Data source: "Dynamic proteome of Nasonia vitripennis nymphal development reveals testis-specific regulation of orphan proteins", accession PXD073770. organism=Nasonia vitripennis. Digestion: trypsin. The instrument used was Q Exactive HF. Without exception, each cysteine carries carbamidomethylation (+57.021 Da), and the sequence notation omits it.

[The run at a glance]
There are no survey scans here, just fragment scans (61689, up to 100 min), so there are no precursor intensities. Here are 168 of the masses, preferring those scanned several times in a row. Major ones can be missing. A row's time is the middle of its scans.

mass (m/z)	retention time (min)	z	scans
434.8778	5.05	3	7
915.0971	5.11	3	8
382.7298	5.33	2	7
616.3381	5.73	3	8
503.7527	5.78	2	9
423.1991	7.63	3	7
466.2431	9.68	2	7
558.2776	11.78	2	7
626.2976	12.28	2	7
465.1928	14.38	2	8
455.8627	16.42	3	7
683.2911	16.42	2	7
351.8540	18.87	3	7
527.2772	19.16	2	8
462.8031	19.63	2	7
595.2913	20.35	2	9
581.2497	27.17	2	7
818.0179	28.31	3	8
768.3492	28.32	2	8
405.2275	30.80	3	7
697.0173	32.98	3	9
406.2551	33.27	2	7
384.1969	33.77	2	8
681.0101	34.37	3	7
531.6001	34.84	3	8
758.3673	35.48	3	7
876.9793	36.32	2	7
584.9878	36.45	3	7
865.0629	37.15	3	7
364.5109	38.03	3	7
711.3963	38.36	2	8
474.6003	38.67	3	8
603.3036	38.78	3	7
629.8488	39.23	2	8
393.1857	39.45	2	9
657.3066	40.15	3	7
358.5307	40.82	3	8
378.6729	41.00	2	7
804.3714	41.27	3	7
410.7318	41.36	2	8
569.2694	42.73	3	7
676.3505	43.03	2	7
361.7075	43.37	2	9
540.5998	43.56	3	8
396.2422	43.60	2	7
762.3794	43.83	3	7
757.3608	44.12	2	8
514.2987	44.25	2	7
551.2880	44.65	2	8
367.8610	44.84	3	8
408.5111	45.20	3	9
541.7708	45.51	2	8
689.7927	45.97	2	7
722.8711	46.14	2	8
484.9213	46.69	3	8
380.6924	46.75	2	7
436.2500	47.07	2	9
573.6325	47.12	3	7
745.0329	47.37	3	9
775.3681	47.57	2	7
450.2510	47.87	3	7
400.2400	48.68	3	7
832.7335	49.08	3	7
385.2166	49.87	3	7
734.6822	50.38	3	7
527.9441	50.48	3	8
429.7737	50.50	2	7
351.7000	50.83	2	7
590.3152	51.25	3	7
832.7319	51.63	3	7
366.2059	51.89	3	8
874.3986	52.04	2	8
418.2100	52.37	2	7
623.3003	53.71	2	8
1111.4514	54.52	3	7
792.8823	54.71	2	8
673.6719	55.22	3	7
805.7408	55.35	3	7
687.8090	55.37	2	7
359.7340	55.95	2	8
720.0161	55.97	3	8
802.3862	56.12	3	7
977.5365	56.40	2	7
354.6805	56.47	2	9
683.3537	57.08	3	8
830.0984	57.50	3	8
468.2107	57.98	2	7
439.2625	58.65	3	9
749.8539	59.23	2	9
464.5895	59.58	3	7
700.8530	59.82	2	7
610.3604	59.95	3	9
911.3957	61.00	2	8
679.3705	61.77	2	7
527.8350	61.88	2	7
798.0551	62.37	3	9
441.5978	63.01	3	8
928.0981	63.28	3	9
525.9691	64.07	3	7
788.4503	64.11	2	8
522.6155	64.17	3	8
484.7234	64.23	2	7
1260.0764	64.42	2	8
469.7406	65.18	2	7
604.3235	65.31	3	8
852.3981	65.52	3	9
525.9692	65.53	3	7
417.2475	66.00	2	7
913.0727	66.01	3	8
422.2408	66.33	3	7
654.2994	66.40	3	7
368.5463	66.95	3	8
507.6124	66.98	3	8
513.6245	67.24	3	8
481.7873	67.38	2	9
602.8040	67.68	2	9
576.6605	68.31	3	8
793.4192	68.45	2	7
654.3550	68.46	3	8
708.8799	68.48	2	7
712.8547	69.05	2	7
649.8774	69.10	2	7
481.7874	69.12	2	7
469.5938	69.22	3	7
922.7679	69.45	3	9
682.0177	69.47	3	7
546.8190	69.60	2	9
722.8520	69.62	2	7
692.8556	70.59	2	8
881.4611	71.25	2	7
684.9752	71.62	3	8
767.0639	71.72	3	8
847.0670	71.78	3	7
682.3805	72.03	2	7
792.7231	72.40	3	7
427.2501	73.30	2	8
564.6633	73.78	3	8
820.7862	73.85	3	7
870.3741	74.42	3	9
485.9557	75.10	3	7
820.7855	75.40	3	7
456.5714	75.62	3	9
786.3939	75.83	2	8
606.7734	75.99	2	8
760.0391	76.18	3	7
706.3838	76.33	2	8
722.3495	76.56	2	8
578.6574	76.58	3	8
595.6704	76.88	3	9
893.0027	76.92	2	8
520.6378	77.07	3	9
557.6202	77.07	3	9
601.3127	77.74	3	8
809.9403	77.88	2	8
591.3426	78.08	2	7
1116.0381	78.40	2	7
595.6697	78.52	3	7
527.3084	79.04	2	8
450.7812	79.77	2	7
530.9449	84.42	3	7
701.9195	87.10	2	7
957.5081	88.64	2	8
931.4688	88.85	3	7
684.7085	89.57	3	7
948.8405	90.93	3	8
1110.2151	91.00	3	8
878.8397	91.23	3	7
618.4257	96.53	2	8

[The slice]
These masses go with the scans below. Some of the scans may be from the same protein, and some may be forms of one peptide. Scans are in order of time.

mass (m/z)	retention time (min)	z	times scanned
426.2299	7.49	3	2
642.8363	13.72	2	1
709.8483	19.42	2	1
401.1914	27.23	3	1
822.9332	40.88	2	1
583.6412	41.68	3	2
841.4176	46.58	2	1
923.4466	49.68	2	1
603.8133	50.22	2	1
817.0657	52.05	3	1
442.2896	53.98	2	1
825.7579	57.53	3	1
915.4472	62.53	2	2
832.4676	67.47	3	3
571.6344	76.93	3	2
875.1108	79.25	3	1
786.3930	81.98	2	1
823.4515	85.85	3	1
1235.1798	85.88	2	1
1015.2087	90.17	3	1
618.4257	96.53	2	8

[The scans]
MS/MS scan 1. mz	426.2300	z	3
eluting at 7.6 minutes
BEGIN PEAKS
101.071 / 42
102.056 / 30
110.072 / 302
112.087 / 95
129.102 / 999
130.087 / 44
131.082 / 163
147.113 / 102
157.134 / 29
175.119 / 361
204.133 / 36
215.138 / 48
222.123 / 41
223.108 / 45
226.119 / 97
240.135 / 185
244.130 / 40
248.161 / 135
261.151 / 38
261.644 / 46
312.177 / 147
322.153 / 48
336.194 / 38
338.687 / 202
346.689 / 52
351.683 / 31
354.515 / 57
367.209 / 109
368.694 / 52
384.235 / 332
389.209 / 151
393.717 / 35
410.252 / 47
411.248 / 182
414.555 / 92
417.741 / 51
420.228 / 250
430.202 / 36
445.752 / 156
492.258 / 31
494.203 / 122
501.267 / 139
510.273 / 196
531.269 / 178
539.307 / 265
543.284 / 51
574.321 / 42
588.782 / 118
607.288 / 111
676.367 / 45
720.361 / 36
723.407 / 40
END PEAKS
Potential peptides:
1. EKELTHQVHR	0.99
Source protein: Vinculin (A0A7M7QK95)
Peak labels: 175.119: y1, 312.177: y2, 411.248: y3, 539.307: y4, 676.367: y5, 338.687: y5^2, 389.209: y6^2, 445.752: y7^2, 510.273: y8^2, 574.321: y9^2, 261.644: y4-NH3^2, 501.267: y8-H2O^2, 240.135: b2-H2O, 720.361: b6-H2O, 102.056: a1, 420.228: precursor-H2O^3, 215.138: int. LT, 101.071: imm(Q), 110.072: imm(H), 112.087: imm(R-NH3)

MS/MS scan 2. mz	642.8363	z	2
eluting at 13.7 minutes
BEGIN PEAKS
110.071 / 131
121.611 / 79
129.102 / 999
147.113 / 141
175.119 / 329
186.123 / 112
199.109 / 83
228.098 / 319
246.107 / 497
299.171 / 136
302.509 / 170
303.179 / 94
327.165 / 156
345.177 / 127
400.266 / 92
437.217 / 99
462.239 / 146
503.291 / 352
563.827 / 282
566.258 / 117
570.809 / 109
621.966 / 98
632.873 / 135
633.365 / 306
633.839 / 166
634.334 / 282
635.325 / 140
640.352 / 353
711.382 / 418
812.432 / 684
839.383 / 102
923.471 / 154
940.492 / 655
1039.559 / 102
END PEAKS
Potential peptides:
1. SGTVQTAHTVAGR	0.99
Source protein: Vinculin (A0A7M7QK95)
Peak labels: 175.119: y1, 303.179: y3, 503.291: y5, 640.352: y6, 711.382: y7, 812.432: y8, 940.492: y9, 1039.559: y10, 570.809: y11^2, 246.107: b3, 345.177: b4, 923.471: y9-NH3, 462.239: y9-NH3^2, 228.098: b3-H2O, 327.165: b4-H2O, 633.839: precursor-H2O^2, 110.071: imm(H)

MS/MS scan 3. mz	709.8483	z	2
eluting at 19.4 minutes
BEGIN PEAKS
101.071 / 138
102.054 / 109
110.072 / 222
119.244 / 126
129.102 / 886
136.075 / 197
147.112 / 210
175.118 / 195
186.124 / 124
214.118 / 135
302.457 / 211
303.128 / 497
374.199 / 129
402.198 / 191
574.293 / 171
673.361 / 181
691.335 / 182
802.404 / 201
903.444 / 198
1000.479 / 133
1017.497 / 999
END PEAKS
Potential peptides:
1. TSNVNTEVQSSPR	0.99
Source protein: Death-inducer obliterator 1 (100679883, A0A7M7H910)
Peak labels: 175.118: y1, 574.293: y5, 673.361: y6, 802.404: y7, 903.444: y8, 1017.497: y9, 303.128: b3, 402.198: b4, 186.124: int. NV-CO, 214.118: int. NV, 101.071: imm(Q), 102.054: imm(E)

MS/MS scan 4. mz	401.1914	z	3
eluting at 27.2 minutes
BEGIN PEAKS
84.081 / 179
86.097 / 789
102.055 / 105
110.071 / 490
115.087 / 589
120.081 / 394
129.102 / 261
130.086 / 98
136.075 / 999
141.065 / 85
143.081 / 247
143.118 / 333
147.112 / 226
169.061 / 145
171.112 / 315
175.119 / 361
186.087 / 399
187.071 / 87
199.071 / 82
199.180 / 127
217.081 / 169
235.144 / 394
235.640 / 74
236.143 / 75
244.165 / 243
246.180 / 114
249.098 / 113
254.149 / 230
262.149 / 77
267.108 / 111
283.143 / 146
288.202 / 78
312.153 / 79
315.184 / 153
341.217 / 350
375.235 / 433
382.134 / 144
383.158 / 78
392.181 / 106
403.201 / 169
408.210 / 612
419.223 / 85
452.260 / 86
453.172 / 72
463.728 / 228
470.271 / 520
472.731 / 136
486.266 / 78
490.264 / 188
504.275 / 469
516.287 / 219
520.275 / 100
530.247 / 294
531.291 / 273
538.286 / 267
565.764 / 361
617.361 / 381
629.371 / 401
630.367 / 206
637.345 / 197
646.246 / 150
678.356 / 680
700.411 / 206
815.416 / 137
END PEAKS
Potential peptides:
1. AADEHFENLR	0.99
Source protein: Vinculin (A0A7M7QK95)
Peak labels: 175.119: y1, 288.202: y2, 531.291: y4, 678.356: y5, 815.416: y6, 408.210: y6^2, 472.731: y7^2, 530.247: y8^2, 565.764: y9^2, 143.081: b2, 463.728: y7-H2O^2, 115.087: a2, 382.134: int. DEH, 453.172: int. ADEH, 86.097: imm(L/I), 102.055: imm(E), 110.071: imm(H), 120.081: imm(F)

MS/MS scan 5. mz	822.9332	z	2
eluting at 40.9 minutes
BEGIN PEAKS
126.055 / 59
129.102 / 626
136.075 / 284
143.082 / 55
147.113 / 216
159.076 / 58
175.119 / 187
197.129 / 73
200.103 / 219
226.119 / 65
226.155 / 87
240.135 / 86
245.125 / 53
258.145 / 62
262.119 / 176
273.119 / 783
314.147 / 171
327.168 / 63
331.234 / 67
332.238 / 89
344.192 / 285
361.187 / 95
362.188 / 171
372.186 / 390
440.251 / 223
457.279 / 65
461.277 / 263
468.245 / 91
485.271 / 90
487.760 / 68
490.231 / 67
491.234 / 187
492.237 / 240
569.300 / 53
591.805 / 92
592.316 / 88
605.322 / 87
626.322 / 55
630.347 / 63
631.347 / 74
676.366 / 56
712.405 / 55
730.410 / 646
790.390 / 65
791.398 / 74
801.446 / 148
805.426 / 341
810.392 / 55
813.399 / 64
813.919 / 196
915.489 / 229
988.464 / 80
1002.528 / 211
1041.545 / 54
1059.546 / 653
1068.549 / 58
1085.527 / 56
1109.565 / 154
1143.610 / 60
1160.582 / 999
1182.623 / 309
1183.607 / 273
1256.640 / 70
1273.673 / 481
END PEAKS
Potential peptides:
1. TGNVLTGSNAPTASNLK	0.99
Source protein: Death-inducer obliterator 1 (100679883, A0A7M7H910)
Peak labels: 147.113: y1, 461.277: y4, 730.410: y7, 801.446: y8, 915.489: y9, 1002.528: y10, 1059.546: y11, 1160.582: y12, 1273.673: y13, 159.076: b2, 273.119: b3, 372.186: b4, 485.271: b5, 129.102: y1-H2O, 712.405: y7-H2O, 1256.640: y13-NH3, 468.245: b5-NH3, 245.125: a3, 344.192: a4, 457.279: a5, 813.919: precursor-H2O^2

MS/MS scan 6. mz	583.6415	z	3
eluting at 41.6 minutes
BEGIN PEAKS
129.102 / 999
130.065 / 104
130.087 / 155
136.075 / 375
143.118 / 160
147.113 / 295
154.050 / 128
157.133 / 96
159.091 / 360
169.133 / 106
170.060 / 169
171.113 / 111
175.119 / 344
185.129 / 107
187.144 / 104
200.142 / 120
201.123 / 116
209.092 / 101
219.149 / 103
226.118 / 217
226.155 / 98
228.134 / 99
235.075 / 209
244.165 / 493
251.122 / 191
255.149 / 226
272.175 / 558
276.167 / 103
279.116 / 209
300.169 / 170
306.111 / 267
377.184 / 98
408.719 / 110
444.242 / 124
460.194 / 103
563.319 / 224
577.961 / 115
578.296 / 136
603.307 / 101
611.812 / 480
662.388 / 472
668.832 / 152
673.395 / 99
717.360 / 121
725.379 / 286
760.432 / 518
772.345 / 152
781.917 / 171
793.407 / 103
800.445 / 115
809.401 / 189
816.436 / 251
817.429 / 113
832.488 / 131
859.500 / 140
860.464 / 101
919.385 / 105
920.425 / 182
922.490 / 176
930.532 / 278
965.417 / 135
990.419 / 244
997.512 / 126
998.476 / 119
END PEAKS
Potential peptides:
1. WLLNPQHDDKGLGQK	0.99
Source protein: Vinculin (A0A7M7QK95)
Peak labels: 147.113: y1, 860.464: y8, 997.512: y9, 611.812: y11^2, 668.832: y12^2, 725.379: y13^2, 781.917: y14^2, 300.169: b2, 129.102: y1-H2O, 130.087: y1-NH3, 603.307: y11-NH3^2, 793.407: b14-NH3^2, 272.175: a2, 577.961: precursor-NH3^3, 228.134: int. GLG, 159.091: imm(W), 578.296: precursor-NH3^3+i

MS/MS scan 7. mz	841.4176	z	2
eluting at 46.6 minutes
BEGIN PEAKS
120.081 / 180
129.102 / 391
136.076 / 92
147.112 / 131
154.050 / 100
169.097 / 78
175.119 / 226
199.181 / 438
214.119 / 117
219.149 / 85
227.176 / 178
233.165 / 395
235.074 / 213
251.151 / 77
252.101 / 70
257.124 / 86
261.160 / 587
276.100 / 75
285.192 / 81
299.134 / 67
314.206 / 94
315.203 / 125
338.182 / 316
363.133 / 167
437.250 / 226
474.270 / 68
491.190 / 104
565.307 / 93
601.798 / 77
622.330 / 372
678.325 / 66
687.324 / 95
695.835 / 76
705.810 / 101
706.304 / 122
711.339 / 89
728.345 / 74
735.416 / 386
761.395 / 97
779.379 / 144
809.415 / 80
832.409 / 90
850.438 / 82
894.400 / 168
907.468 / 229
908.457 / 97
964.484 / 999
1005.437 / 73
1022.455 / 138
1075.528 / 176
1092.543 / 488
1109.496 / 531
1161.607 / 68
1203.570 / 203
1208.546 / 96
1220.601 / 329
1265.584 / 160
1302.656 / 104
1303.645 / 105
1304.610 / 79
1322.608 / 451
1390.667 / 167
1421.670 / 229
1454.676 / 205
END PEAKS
Potential peptides:
1. IFVGGVSQDTSSEEVK	0.99
Source protein: RRM domain-containing protein (100123736, A0A7M7GCI3)
Peak labels: 147.112: y1, 678.325: y6, 779.379: y7, 894.400: y8, 1022.455: y9, 1109.496: y10, 1208.546: y11, 1265.584: y12, 1322.608: y13, 1421.670: y14, 711.339: y14^2, 261.160: b2, 474.270: b5, 129.102: y1-H2O, 1005.437: y9-NH3, 1304.610: y13-H2O, 233.165: a2, 832.409: precursor-H2O^2, 214.119: int. VGG, 120.081: imm(F)
Further peaks fit a co-eluting peptide: IISM[Oxidation]QQGGDLGQVYR (2+), giving 175.119: y1, 227.176: b2, 314.206: b3, 338.182: y2, 437.250: y3, 565.307: y4, 622.330: y5, 735.416: y6, 850.438: y7, 964.484: y9, 1092.543: y10, 1220.601: y11

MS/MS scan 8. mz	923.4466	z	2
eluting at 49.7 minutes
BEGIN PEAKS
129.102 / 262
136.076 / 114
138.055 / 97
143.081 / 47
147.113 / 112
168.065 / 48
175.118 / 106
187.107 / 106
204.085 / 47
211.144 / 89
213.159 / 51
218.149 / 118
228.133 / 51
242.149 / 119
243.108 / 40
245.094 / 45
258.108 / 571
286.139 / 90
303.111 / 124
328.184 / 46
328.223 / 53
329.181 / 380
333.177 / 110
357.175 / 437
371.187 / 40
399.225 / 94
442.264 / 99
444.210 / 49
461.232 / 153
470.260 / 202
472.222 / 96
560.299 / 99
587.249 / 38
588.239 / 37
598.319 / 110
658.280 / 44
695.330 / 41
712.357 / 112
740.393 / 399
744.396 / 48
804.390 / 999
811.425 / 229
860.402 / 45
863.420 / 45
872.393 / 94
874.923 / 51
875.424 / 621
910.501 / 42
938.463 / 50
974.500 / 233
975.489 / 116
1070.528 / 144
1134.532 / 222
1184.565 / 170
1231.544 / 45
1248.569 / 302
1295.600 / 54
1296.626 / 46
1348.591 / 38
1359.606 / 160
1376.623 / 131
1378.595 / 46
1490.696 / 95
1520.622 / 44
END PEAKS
Potential peptides:
1. AADVLQNCVAPM[Oxidation]VQDAK	0.99
Source protein: Vinculin (A0A7M7QK95)
Peak labels: 147.113: y1, 218.149: y2, 333.177: y3, 461.232: y4, 560.299: y5, 804.390: y7, 875.424: y8, 974.500: y9, 1134.532: y10, 1248.569: y11, 1376.623: y12, 143.081: b2, 258.108: b3, 357.175: b4, 470.260: b5, 598.319: b6, 712.357: b7, 872.393: b8, 129.102: y1-H2O, 444.210: y4-NH3, 740.393: y7-CH4SO, 811.425: y8-CH4SO, 910.501: y9-CH4SO, 1070.528: y10-CH4SO, 1184.565: y11-CH4SO, 1231.544: y11-NH3, 1359.606: y12-NH3, 695.330: b7-NH3, 329.181: a4, 442.264: a5, 213.159: int. VL, 228.133: int. VQ, 242.149: int. LQ, 243.108: int. QN, 245.094: int. PM[Oxidation], 286.139: int. ADV, 328.184: int. DVL, 399.225: int. ADVL, 472.222: int. PM[Oxidation]VQ, 587.249: int. PM[Oxidation]VQD

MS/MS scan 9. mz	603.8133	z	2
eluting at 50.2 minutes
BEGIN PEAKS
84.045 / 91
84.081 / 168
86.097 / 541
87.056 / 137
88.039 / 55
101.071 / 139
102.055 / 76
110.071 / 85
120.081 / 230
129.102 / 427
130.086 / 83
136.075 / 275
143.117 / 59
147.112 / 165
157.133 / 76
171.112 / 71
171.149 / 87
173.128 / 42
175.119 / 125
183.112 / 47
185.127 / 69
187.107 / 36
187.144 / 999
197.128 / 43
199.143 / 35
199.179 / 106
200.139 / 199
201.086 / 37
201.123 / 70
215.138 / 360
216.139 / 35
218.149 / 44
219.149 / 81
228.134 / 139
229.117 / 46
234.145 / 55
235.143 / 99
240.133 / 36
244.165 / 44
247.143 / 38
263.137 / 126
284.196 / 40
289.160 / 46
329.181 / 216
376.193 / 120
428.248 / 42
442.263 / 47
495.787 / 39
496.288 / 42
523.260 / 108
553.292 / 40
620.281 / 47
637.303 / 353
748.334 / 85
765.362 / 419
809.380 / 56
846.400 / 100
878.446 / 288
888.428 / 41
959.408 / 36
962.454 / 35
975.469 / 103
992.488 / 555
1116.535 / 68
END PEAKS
Potential peptides:
1. TLNLQNFSNR	0.99
Source protein: Vinculin (A0A7M7QK95)
Peak labels: 175.119: y1, 289.160: y2, 376.193: y3, 523.260: y4, 637.303: y5, 765.362: y6, 878.446: y7, 992.488: y8, 553.292: y9^2, 215.138: b2, 329.181: b3, 442.263: b4, 620.281: y5-NH3, 748.334: y6-NH3, 975.469: y8-NH3, 197.128: b2-H2O, 187.144: a2, 200.139: int. LN-CO, 228.134: int. LN, 84.045: imm(Q-NH3), 86.097: imm(L/I), 87.056: imm(N), 101.071: imm(Q), 120.081: imm(F)

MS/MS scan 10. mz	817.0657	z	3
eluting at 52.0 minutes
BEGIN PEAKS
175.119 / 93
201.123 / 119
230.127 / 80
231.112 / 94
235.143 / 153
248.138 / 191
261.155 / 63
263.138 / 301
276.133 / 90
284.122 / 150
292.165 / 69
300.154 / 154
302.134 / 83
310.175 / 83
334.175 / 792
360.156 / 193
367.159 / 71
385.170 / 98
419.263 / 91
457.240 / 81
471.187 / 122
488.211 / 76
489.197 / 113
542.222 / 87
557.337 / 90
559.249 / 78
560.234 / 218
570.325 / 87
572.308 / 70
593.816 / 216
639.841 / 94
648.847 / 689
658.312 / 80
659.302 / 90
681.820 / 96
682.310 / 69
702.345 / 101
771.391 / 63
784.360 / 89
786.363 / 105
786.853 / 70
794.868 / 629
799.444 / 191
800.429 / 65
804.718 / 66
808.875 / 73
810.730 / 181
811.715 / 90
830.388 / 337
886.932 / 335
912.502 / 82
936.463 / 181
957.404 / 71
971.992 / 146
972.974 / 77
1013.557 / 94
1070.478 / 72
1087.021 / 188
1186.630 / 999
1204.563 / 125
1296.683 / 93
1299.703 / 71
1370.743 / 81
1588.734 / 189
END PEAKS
Potential peptides:
1. QFTEAVLAPEGTPGREQNFNDK via the M+1 peak	0.90
Source protein: Vinculin (A0A7M7QK95)
Peak labels: 1204.563: y10, 681.820: y12^2, 1588.734: y14, 794.868: y14^2, 830.388: y15^2, 886.932: y16^2, 936.463: y17^2, 971.992: y18^2, 1087.021: y20^2, 276.133: b2, 786.363: y14-NH3^2, 360.156: b3-NH3, 488.211: b4-H2O, 489.197: b4-NH3, 559.249: b5-H2O, 560.234: b5-NH3, 658.312: b6-H2O, 659.302: b6-NH3, 771.391: b7-H2O, 248.138: a2, 810.730: precursor-H2O^3, 284.122: int. PEG, 300.154: int. EAV, 302.134: int. TEA, 385.170: int. PEGT

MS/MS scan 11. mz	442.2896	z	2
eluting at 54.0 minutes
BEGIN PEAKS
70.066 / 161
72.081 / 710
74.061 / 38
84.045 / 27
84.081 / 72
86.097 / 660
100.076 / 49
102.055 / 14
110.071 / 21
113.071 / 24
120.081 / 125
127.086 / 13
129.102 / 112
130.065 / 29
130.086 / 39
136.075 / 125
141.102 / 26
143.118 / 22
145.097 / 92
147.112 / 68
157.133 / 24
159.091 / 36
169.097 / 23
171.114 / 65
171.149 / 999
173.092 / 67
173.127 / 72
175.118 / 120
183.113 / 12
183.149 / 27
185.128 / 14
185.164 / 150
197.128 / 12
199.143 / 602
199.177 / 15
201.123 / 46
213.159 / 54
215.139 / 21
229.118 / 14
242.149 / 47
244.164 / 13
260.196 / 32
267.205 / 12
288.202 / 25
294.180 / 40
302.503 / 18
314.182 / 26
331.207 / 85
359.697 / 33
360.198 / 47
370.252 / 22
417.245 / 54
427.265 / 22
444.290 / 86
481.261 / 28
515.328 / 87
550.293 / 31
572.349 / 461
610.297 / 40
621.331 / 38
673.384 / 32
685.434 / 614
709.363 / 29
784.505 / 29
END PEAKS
Potential peptides:
1. VVLGALGVR	0.99
Source protein: RRM domain-containing protein (100123736, A0A7M7GCI3)
Peak labels: 175.118: y1, 331.207: y3, 444.290: y4, 515.328: y5, 572.349: y6, 685.434: y7, 784.505: y8, 199.143: b2, 314.182: y3-NH3, 427.265: y4-NH3, 171.149: a2, 143.118: int. LG-CO, 157.133: int. AL-CO, 171.114: int. LG, 185.128: int. AL, 185.164: int. VL-CO, 213.159: int. VL, 242.149: int. LGA, 72.081: imm(V), 86.097: imm(L/I)

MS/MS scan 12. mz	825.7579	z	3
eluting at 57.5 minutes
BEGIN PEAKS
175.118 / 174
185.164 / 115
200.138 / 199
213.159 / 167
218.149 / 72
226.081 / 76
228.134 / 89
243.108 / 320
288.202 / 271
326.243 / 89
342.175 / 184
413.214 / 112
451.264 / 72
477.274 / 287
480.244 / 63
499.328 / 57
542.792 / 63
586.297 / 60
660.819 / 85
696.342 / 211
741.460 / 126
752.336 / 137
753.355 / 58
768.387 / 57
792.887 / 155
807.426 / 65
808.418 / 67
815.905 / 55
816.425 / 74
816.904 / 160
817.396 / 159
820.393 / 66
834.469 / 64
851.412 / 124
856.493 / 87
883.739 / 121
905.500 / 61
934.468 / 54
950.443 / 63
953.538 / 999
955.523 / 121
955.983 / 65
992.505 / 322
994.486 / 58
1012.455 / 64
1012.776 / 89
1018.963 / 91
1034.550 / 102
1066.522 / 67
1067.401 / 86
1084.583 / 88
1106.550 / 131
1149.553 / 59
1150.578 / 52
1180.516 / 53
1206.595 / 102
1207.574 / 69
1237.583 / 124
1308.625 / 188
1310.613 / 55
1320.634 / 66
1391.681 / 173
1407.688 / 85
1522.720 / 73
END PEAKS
Potential peptides:
1. LVILHEEAEDGNAMPDLERPVK	0.99
Source protein: Vinculin (A0A7M7QK95)
Peak labels: 499.328: y4, 741.460: y6, 856.493: y7, 953.538: y8, 477.274: y8^2, 1084.583: y9, 542.792: y9^2, 950.443: y17^2, 1018.963: y18^2, 213.159: b2, 326.243: b3, 834.469: b7, 905.500: b8, 1034.550: b9, 1206.595: b11, 1320.634: b12, 660.819: b12^2, 1391.681: b13, 696.342: b13^2, 1522.720: b14, 1066.522: y19-H2O^2, 753.355: b14-NH3^2, 1106.550: b20-H2O^2, 185.164: a2, 243.108: int. GNA

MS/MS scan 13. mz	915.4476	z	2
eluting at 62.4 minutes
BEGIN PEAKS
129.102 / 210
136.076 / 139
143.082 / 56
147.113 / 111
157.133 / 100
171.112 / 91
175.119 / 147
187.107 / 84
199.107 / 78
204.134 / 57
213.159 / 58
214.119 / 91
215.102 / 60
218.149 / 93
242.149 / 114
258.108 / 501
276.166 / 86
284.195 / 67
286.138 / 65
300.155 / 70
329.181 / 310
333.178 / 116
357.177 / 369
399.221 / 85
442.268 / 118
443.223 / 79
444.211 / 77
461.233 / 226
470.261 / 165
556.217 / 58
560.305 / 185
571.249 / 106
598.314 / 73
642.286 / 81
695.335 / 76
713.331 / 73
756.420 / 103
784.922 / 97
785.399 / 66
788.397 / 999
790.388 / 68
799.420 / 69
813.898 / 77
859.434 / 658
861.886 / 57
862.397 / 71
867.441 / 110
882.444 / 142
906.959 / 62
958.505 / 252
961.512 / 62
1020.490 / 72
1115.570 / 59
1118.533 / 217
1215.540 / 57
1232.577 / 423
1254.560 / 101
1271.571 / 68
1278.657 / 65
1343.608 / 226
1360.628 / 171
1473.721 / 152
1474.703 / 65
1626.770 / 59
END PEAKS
Relative to scan 8, the neutral mass is about 16.00 Da lighter. Shared peaks include that scan's b4, b5, b6, y1, y2, y3, y4 and y5. Shifted by that mass: that scan's y7 to 788.397, y8 to 859.434, y9 to 958.505, y10 to 1118.533, y11 to 1232.577.
Potential peptides:
1. AADVLQNCVAPMVQDAK	0.99
Source protein: Vinculin (A0A7M7QK95)
Peak labels: 147.113: y1, 218.149: y2, 333.178: y3, 461.233: y4, 560.305: y5, 788.397: y7, 859.434: y8, 958.505: y9, 1118.533: y10, 1232.577: y11, 1360.628: y12, 1473.721: y13, 143.082: b2, 258.108: b3, 357.177: b4, 470.261: b5, 598.314: b6, 129.102: y1-H2O, 443.223: y4-H2O, 444.211: y4-NH3, 1215.540: y11-NH3, 1343.608: y12-NH3, 695.335: b7-NH3, 329.181: a4, 442.268: a5, 171.112: int. VA, 187.107: int. DV-CO, 213.159: int. VL, 215.102: int. DV, 242.149: int. LQ, 286.138: int. ADV, 399.221: int. ADVL

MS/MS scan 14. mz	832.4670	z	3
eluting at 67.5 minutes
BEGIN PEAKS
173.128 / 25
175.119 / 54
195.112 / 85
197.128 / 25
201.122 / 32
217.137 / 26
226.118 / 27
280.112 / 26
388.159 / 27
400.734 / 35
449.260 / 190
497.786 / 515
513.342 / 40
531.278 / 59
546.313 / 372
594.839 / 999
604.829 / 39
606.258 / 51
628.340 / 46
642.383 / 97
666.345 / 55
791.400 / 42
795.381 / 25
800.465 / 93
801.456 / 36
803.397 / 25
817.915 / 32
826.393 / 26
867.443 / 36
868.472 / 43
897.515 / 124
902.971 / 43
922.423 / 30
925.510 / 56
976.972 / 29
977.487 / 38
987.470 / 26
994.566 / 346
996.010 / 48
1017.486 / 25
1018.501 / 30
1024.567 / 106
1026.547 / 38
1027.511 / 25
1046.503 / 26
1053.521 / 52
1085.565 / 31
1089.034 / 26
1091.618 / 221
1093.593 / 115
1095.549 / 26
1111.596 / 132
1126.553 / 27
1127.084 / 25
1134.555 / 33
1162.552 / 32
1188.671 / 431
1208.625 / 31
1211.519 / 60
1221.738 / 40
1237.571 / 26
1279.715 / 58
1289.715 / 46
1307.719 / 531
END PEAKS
Potential peptides:
1. KAITVEPEGVSPVPPPPPSLSQLR	0.99
Source protein: Vinculin (A0A7M7QK95)
Peak labels: 175.119: y1, 800.465: y7, 400.734: y7^2, 897.515: y8, 449.260: y8^2, 994.566: y9, 497.786: y9^2, 1091.618: y10, 546.313: y10^2, 1188.671: y11, 594.839: y11^2, 513.342: b5, 642.383: b6, 868.472: b8, 1024.567: b10, 1111.596: b11, 604.829: b12^2, 1307.719: b13, 1093.593: b11-H2O, 1289.715: b13-H2O, 1279.715: a13, 173.128: int. TV-CO, 195.112: int. PP, 197.128: int. PV, 201.122: int. TV

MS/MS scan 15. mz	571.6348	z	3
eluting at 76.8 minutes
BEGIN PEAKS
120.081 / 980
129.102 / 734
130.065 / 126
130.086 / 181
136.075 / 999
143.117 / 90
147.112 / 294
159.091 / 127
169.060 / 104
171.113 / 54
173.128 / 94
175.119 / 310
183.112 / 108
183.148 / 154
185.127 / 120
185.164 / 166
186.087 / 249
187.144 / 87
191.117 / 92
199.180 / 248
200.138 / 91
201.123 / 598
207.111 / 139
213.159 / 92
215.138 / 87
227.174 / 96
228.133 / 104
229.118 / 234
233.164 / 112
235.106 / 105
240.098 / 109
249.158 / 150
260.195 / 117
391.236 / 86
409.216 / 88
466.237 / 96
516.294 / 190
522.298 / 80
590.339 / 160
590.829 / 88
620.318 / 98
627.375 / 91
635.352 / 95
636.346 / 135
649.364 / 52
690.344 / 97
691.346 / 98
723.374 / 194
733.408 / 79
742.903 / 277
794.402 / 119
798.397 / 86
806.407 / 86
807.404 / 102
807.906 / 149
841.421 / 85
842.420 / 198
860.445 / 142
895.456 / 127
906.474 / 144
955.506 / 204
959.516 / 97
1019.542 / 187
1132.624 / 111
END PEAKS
Potential peptides:
1. VEGASHLLEEASVMLK	0.99
Source protein: Vinculin (A0A7M7QK95)
Peak labels: 147.112: y1, 260.195: y2, 391.236: y3, 1019.542: y9, 1132.624: y10, 635.352: y11^2, 807.404: y15^2, 229.118: b2, 129.102: y1-H2O, 130.086: y1-NH3, 798.397: y15-H2O^2, 201.123: a2, 409.216: int. ASHL, 807.906: y15^2+i

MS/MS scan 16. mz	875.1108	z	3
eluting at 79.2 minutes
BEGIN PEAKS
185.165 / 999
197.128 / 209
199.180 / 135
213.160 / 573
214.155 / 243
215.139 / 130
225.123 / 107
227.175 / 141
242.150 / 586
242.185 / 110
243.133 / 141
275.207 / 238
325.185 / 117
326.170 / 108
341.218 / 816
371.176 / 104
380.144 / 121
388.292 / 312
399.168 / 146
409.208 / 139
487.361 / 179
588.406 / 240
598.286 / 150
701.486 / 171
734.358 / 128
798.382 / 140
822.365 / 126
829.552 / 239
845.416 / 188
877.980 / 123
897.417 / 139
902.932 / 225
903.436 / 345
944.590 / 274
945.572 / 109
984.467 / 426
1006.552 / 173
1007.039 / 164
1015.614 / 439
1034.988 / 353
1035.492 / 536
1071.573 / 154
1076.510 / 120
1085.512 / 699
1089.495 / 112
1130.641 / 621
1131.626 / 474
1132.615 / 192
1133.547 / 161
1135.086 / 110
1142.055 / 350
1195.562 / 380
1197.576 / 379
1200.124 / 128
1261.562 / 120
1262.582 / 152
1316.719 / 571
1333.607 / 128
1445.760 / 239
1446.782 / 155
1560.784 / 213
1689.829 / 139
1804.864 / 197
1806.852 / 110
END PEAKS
Potential peptides:
1. VLQLTTYDEDEWDADQLTVLKK	0.99
Source protein: Vinculin (A0A7M7QK95)
Peak labels: 275.207: y2, 388.292: y3, 487.361: y4, 588.406: y5, 701.486: y6, 829.552: y7, 1015.614: y9, 1130.641: y10, 1316.719: y11, 1445.760: y12, 1560.784: y13, 1689.829: y14, 845.416: y14^2, 1804.864: y15, 902.932: y15^2, 984.467: y16^2, 1034.988: y17^2, 1085.512: y18^2, 1142.055: y19^2, 213.160: b2, 341.218: b3, 1076.510: y18-H2O^2, 1133.547: y19-NH3^2, 1197.576: y20-NH3^2, 185.165: a2, 197.128: int. LT-H2O, 214.155: int. LQ-CO, 215.139: int. LT, 242.150: int. LQ, 242.185: int. LK, 380.144: int. TYD, 903.436: y15^2+i, 1035.492: y17^2+i

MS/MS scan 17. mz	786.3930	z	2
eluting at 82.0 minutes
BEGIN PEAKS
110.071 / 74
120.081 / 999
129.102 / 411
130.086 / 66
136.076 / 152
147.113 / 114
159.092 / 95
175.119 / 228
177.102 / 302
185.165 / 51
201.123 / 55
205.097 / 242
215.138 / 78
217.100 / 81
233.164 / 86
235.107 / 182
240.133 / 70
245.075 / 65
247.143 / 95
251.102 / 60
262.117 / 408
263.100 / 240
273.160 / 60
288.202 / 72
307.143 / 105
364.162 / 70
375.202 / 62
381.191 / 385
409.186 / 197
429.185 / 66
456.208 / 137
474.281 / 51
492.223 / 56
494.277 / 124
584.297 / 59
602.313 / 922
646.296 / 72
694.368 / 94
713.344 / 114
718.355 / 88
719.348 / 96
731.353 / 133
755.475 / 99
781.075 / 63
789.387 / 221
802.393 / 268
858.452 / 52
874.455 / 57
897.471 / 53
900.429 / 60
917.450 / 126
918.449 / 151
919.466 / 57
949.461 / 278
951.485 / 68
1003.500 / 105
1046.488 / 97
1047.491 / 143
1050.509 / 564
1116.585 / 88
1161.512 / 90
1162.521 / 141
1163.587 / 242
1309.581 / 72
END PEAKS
Potential peptides:
1. GFGFITFAEPGSVDK	0.99
Source protein: RRM domain-containing protein (100123736, A0A7M7GCI3)
Peak labels: 147.113: y1, 602.313: y6, 731.353: y7, 802.393: y8, 949.461: y9, 1050.509: y10, 1163.587: y11, 205.097: b2, 262.117: b3, 409.186: b4, 129.102: y1-H2O, 130.086: y1-NH3, 584.297: y6-H2O, 713.344: y7-H2O, 177.102: a2, 381.191: a4, 215.138: int. IT, 456.208: int. PGSVD, 120.081: imm(F)

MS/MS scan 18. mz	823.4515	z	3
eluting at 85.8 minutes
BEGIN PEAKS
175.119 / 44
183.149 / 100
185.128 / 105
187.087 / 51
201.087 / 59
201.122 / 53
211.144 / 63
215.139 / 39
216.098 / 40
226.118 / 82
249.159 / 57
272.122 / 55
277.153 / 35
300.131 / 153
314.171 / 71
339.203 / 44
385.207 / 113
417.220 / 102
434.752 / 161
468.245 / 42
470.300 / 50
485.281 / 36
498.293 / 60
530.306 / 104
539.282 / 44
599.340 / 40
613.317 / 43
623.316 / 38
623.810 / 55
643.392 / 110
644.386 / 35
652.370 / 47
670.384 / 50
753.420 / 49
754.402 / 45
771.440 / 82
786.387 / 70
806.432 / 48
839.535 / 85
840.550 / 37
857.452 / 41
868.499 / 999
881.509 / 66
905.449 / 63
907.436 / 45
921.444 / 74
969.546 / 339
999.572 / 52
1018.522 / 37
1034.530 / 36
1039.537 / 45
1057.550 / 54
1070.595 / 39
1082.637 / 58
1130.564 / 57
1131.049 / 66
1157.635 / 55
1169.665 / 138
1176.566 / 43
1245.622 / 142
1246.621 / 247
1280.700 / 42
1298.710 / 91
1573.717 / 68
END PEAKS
Potential peptides:
1. LAEALTATASQLESLTPQLINAGR	0.99
Source protein: Vinculin (A0A7M7QK95)
Peak labels: 175.119: y1, 417.220: y4, 530.306: y5, 643.392: y6, 771.440: y7, 868.499: y8, 434.752: y8^2, 969.546: y9, 485.281: y9^2, 1082.637: y10, 1169.665: y11, 1298.710: y12, 185.128: b2, 314.171: b3, 385.207: b4, 498.293: b5, 599.340: b6, 670.384: b7, 1057.550: b11, 1280.700: y12-H2O, 652.370: b7-H2O, 753.420: b8-H2O, 1039.537: b11-H2O, 470.300: a5, 201.087: int. AE, 201.122: int. SL, 215.139: int. LT, 216.098: int. SQ, 226.118: int. PQ, 272.122: int. AEA, 339.203: int. PQL

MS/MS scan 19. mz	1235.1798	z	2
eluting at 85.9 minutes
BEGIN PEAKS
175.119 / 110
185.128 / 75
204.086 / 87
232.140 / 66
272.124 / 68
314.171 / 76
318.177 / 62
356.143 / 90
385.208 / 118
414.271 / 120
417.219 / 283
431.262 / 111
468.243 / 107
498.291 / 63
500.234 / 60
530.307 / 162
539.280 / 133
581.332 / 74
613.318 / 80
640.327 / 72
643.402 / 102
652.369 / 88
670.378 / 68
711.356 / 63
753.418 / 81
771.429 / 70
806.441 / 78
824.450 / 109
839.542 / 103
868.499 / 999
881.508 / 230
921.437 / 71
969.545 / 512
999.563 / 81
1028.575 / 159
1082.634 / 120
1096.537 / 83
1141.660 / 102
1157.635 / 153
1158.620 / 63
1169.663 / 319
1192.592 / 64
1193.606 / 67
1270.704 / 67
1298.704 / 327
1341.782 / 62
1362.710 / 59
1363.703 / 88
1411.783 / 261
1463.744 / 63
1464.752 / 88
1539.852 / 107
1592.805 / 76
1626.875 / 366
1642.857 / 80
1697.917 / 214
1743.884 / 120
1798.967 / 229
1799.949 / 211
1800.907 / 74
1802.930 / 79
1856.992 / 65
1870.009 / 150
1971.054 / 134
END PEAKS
Potential peptides:
1. LAEALTATASQLESLTPQLINAGR via the M+1 peak	0.99
Source protein: Vinculin (A0A7M7QK95)
Peak labels: 175.119: y1, 232.140: y2, 417.219: y4, 530.307: y5, 868.499: y8, 969.545: y9, 1082.634: y10, 1169.663: y11, 1298.704: y12, 1411.783: y13, 1539.852: y14, 1626.875: y15, 1798.967: y17, 1870.009: y18, 1971.054: y19, 185.128: b2, 314.171: b3, 385.208: b4, 498.291: b5, 670.378: b7, 771.429: b8, 1697.917: b17, 581.332: b6-H2O, 652.369: b7-H2O, 753.418: b8-H2O, 824.450: b9-H2O, 272.124: int. AEA

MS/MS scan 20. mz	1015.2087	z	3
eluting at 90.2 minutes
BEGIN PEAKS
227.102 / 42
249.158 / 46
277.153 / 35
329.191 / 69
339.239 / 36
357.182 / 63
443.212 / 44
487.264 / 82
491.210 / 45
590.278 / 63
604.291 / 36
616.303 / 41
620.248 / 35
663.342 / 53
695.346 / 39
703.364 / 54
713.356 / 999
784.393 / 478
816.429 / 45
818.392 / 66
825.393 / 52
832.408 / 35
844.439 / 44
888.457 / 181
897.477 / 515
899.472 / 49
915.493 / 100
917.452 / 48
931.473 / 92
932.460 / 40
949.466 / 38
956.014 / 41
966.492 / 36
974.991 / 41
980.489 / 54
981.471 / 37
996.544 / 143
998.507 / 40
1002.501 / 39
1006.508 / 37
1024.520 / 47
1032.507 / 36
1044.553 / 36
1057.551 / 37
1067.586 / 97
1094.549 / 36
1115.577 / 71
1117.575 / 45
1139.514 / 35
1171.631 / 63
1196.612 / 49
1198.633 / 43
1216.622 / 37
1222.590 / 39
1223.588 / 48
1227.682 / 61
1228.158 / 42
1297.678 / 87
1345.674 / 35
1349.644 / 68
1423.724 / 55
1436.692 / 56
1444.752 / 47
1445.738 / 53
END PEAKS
Potential peptides:
1. VVEDFIDITTPLKQFTEAVLAPEGTPGR	0.99
Source protein: Vinculin (A0A7M7QK95)
Peak labels: 329.191: y3, 487.264: y5, 616.303: y6, 713.356: y7, 357.182: y7^2, 784.393: y8, 897.477: y9, 996.544: y10, 1067.586: y11, 1196.612: y12, 1297.678: y13, 1444.752: y14, 956.014: y18^2, 1227.682: y23^2, 443.212: b4, 590.278: b5, 703.364: b6, 818.392: b7, 931.473: b8, 1032.507: b9, 1024.520: b18^2, 695.346: y7-H2O, 1115.577: b10-H2O, 915.493: b16-H2O^2, 980.489: b17-NH3^2, 227.102: int. PE, 339.239: int. PLK, 491.210: int. VEDF

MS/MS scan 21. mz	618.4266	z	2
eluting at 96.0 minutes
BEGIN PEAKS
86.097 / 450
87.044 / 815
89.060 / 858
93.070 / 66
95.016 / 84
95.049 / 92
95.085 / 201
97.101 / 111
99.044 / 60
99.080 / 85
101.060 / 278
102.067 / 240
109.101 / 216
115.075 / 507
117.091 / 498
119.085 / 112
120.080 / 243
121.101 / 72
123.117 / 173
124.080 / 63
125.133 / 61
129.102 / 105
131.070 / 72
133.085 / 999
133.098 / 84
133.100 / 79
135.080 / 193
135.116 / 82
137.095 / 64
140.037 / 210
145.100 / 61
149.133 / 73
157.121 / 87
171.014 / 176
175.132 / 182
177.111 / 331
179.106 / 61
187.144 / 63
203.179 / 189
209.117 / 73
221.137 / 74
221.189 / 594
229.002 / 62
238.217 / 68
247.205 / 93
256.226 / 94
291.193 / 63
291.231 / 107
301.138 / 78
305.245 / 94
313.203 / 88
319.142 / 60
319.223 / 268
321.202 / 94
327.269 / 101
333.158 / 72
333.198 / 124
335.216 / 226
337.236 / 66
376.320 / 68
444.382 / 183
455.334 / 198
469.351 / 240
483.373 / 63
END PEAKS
Potential peptides: none found

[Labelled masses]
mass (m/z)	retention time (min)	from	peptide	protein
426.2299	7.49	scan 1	EKELTHQVHR	Vinculin (A0A7M7QK95)
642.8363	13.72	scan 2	SGTVQTAHTVAGR	Vinculin (A0A7M7QK95)
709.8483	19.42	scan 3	TSNVNTEVQSSPR	Death-inducer obliterator 1 (A0A7M7H910)
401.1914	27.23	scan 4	AADEHFENLR	Vinculin (A0A7M7QK95)
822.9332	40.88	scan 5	TGNVLTGSNAPTASNLK	Death-inducer obliterator 1 (A0A7M7H910)
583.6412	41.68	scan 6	WLLNPQHDDKGLGQK	Vinculin (A0A7M7QK95)
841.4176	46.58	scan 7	IFVGGVSQDTSSEEVK	RRM domain-containing protein (A0A7M7GCI3)
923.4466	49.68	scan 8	AADVLQNCVAPM[Oxidation]VQDAK	Vinculin (A0A7M7QK95)
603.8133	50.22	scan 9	TLNLQNFSNR	Vinculin (A0A7M7QK95)
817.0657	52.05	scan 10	QFTEAVLAPEGTPGREQNFNDK via the M+1 peak	Vinculin (A0A7M7QK95)
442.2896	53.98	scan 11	VVLGALGVR	RRM domain-containing protein (A0A7M7GCI3)
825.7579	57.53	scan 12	LVILHEEAEDGNAMPDLERPVK	Vinculin (A0A7M7QK95)
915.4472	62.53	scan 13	AADVLQNCVAPMVQDAK	Vinculin (A0A7M7QK95)
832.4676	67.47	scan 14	KAITVEPEGVSPVPPPPPSLSQLR	Vinculin (A0A7M7QK95)
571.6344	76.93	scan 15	VEGASHLLEEASVMLK	Vinculin (A0A7M7QK95)
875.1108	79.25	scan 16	VLQLTTYDEDEWDADQLTVLKK	Vinculin (A0A7M7QK95)
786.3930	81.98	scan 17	GFGFITFAEPGSVDK	RRM domain-containing protein (A0A7M7GCI3)
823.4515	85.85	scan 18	LAEALTATASQLESLTPQLINAGR	Vinculin (A0A7M7QK95)
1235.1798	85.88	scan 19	LAEALTATASQLESLTPQLINAGR via the M+1 peak	Vinculin (A0A7M7QK95)
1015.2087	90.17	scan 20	VVEDFIDITTPLKQFTEAVLAPEGTPGR	Vinculin (A0A7M7QK95)
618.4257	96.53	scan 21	unknown	-

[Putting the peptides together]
- Scans 1, 2, 4, 6, 8, 9, 10, 12, 13, 14, 15, 16, 18, 19 and 20: 13 peptides of Vinculin (A0A7M7QK95). These scans cover residues 23-44, 80-95, 198-207, 266-287, 397-409, 416-430, 515-559, 578-601, 611-620, 707-723 and 754-777 of its 1027 residues.
- Scans 3 and 5: 2 peptides of Death-inducer obliterator 1 (100679883, A0A7M7H910). These scans cover residues 1136-1152 and 2154-2166 of its 2214 residues.
- Scans 7, 11 and 17: 3 peptides of RRM domain-containing protein (100123736, A0A7M7GCI3). These scans cover residues 118-132, 166-181 and 256-264 of its 416 residues.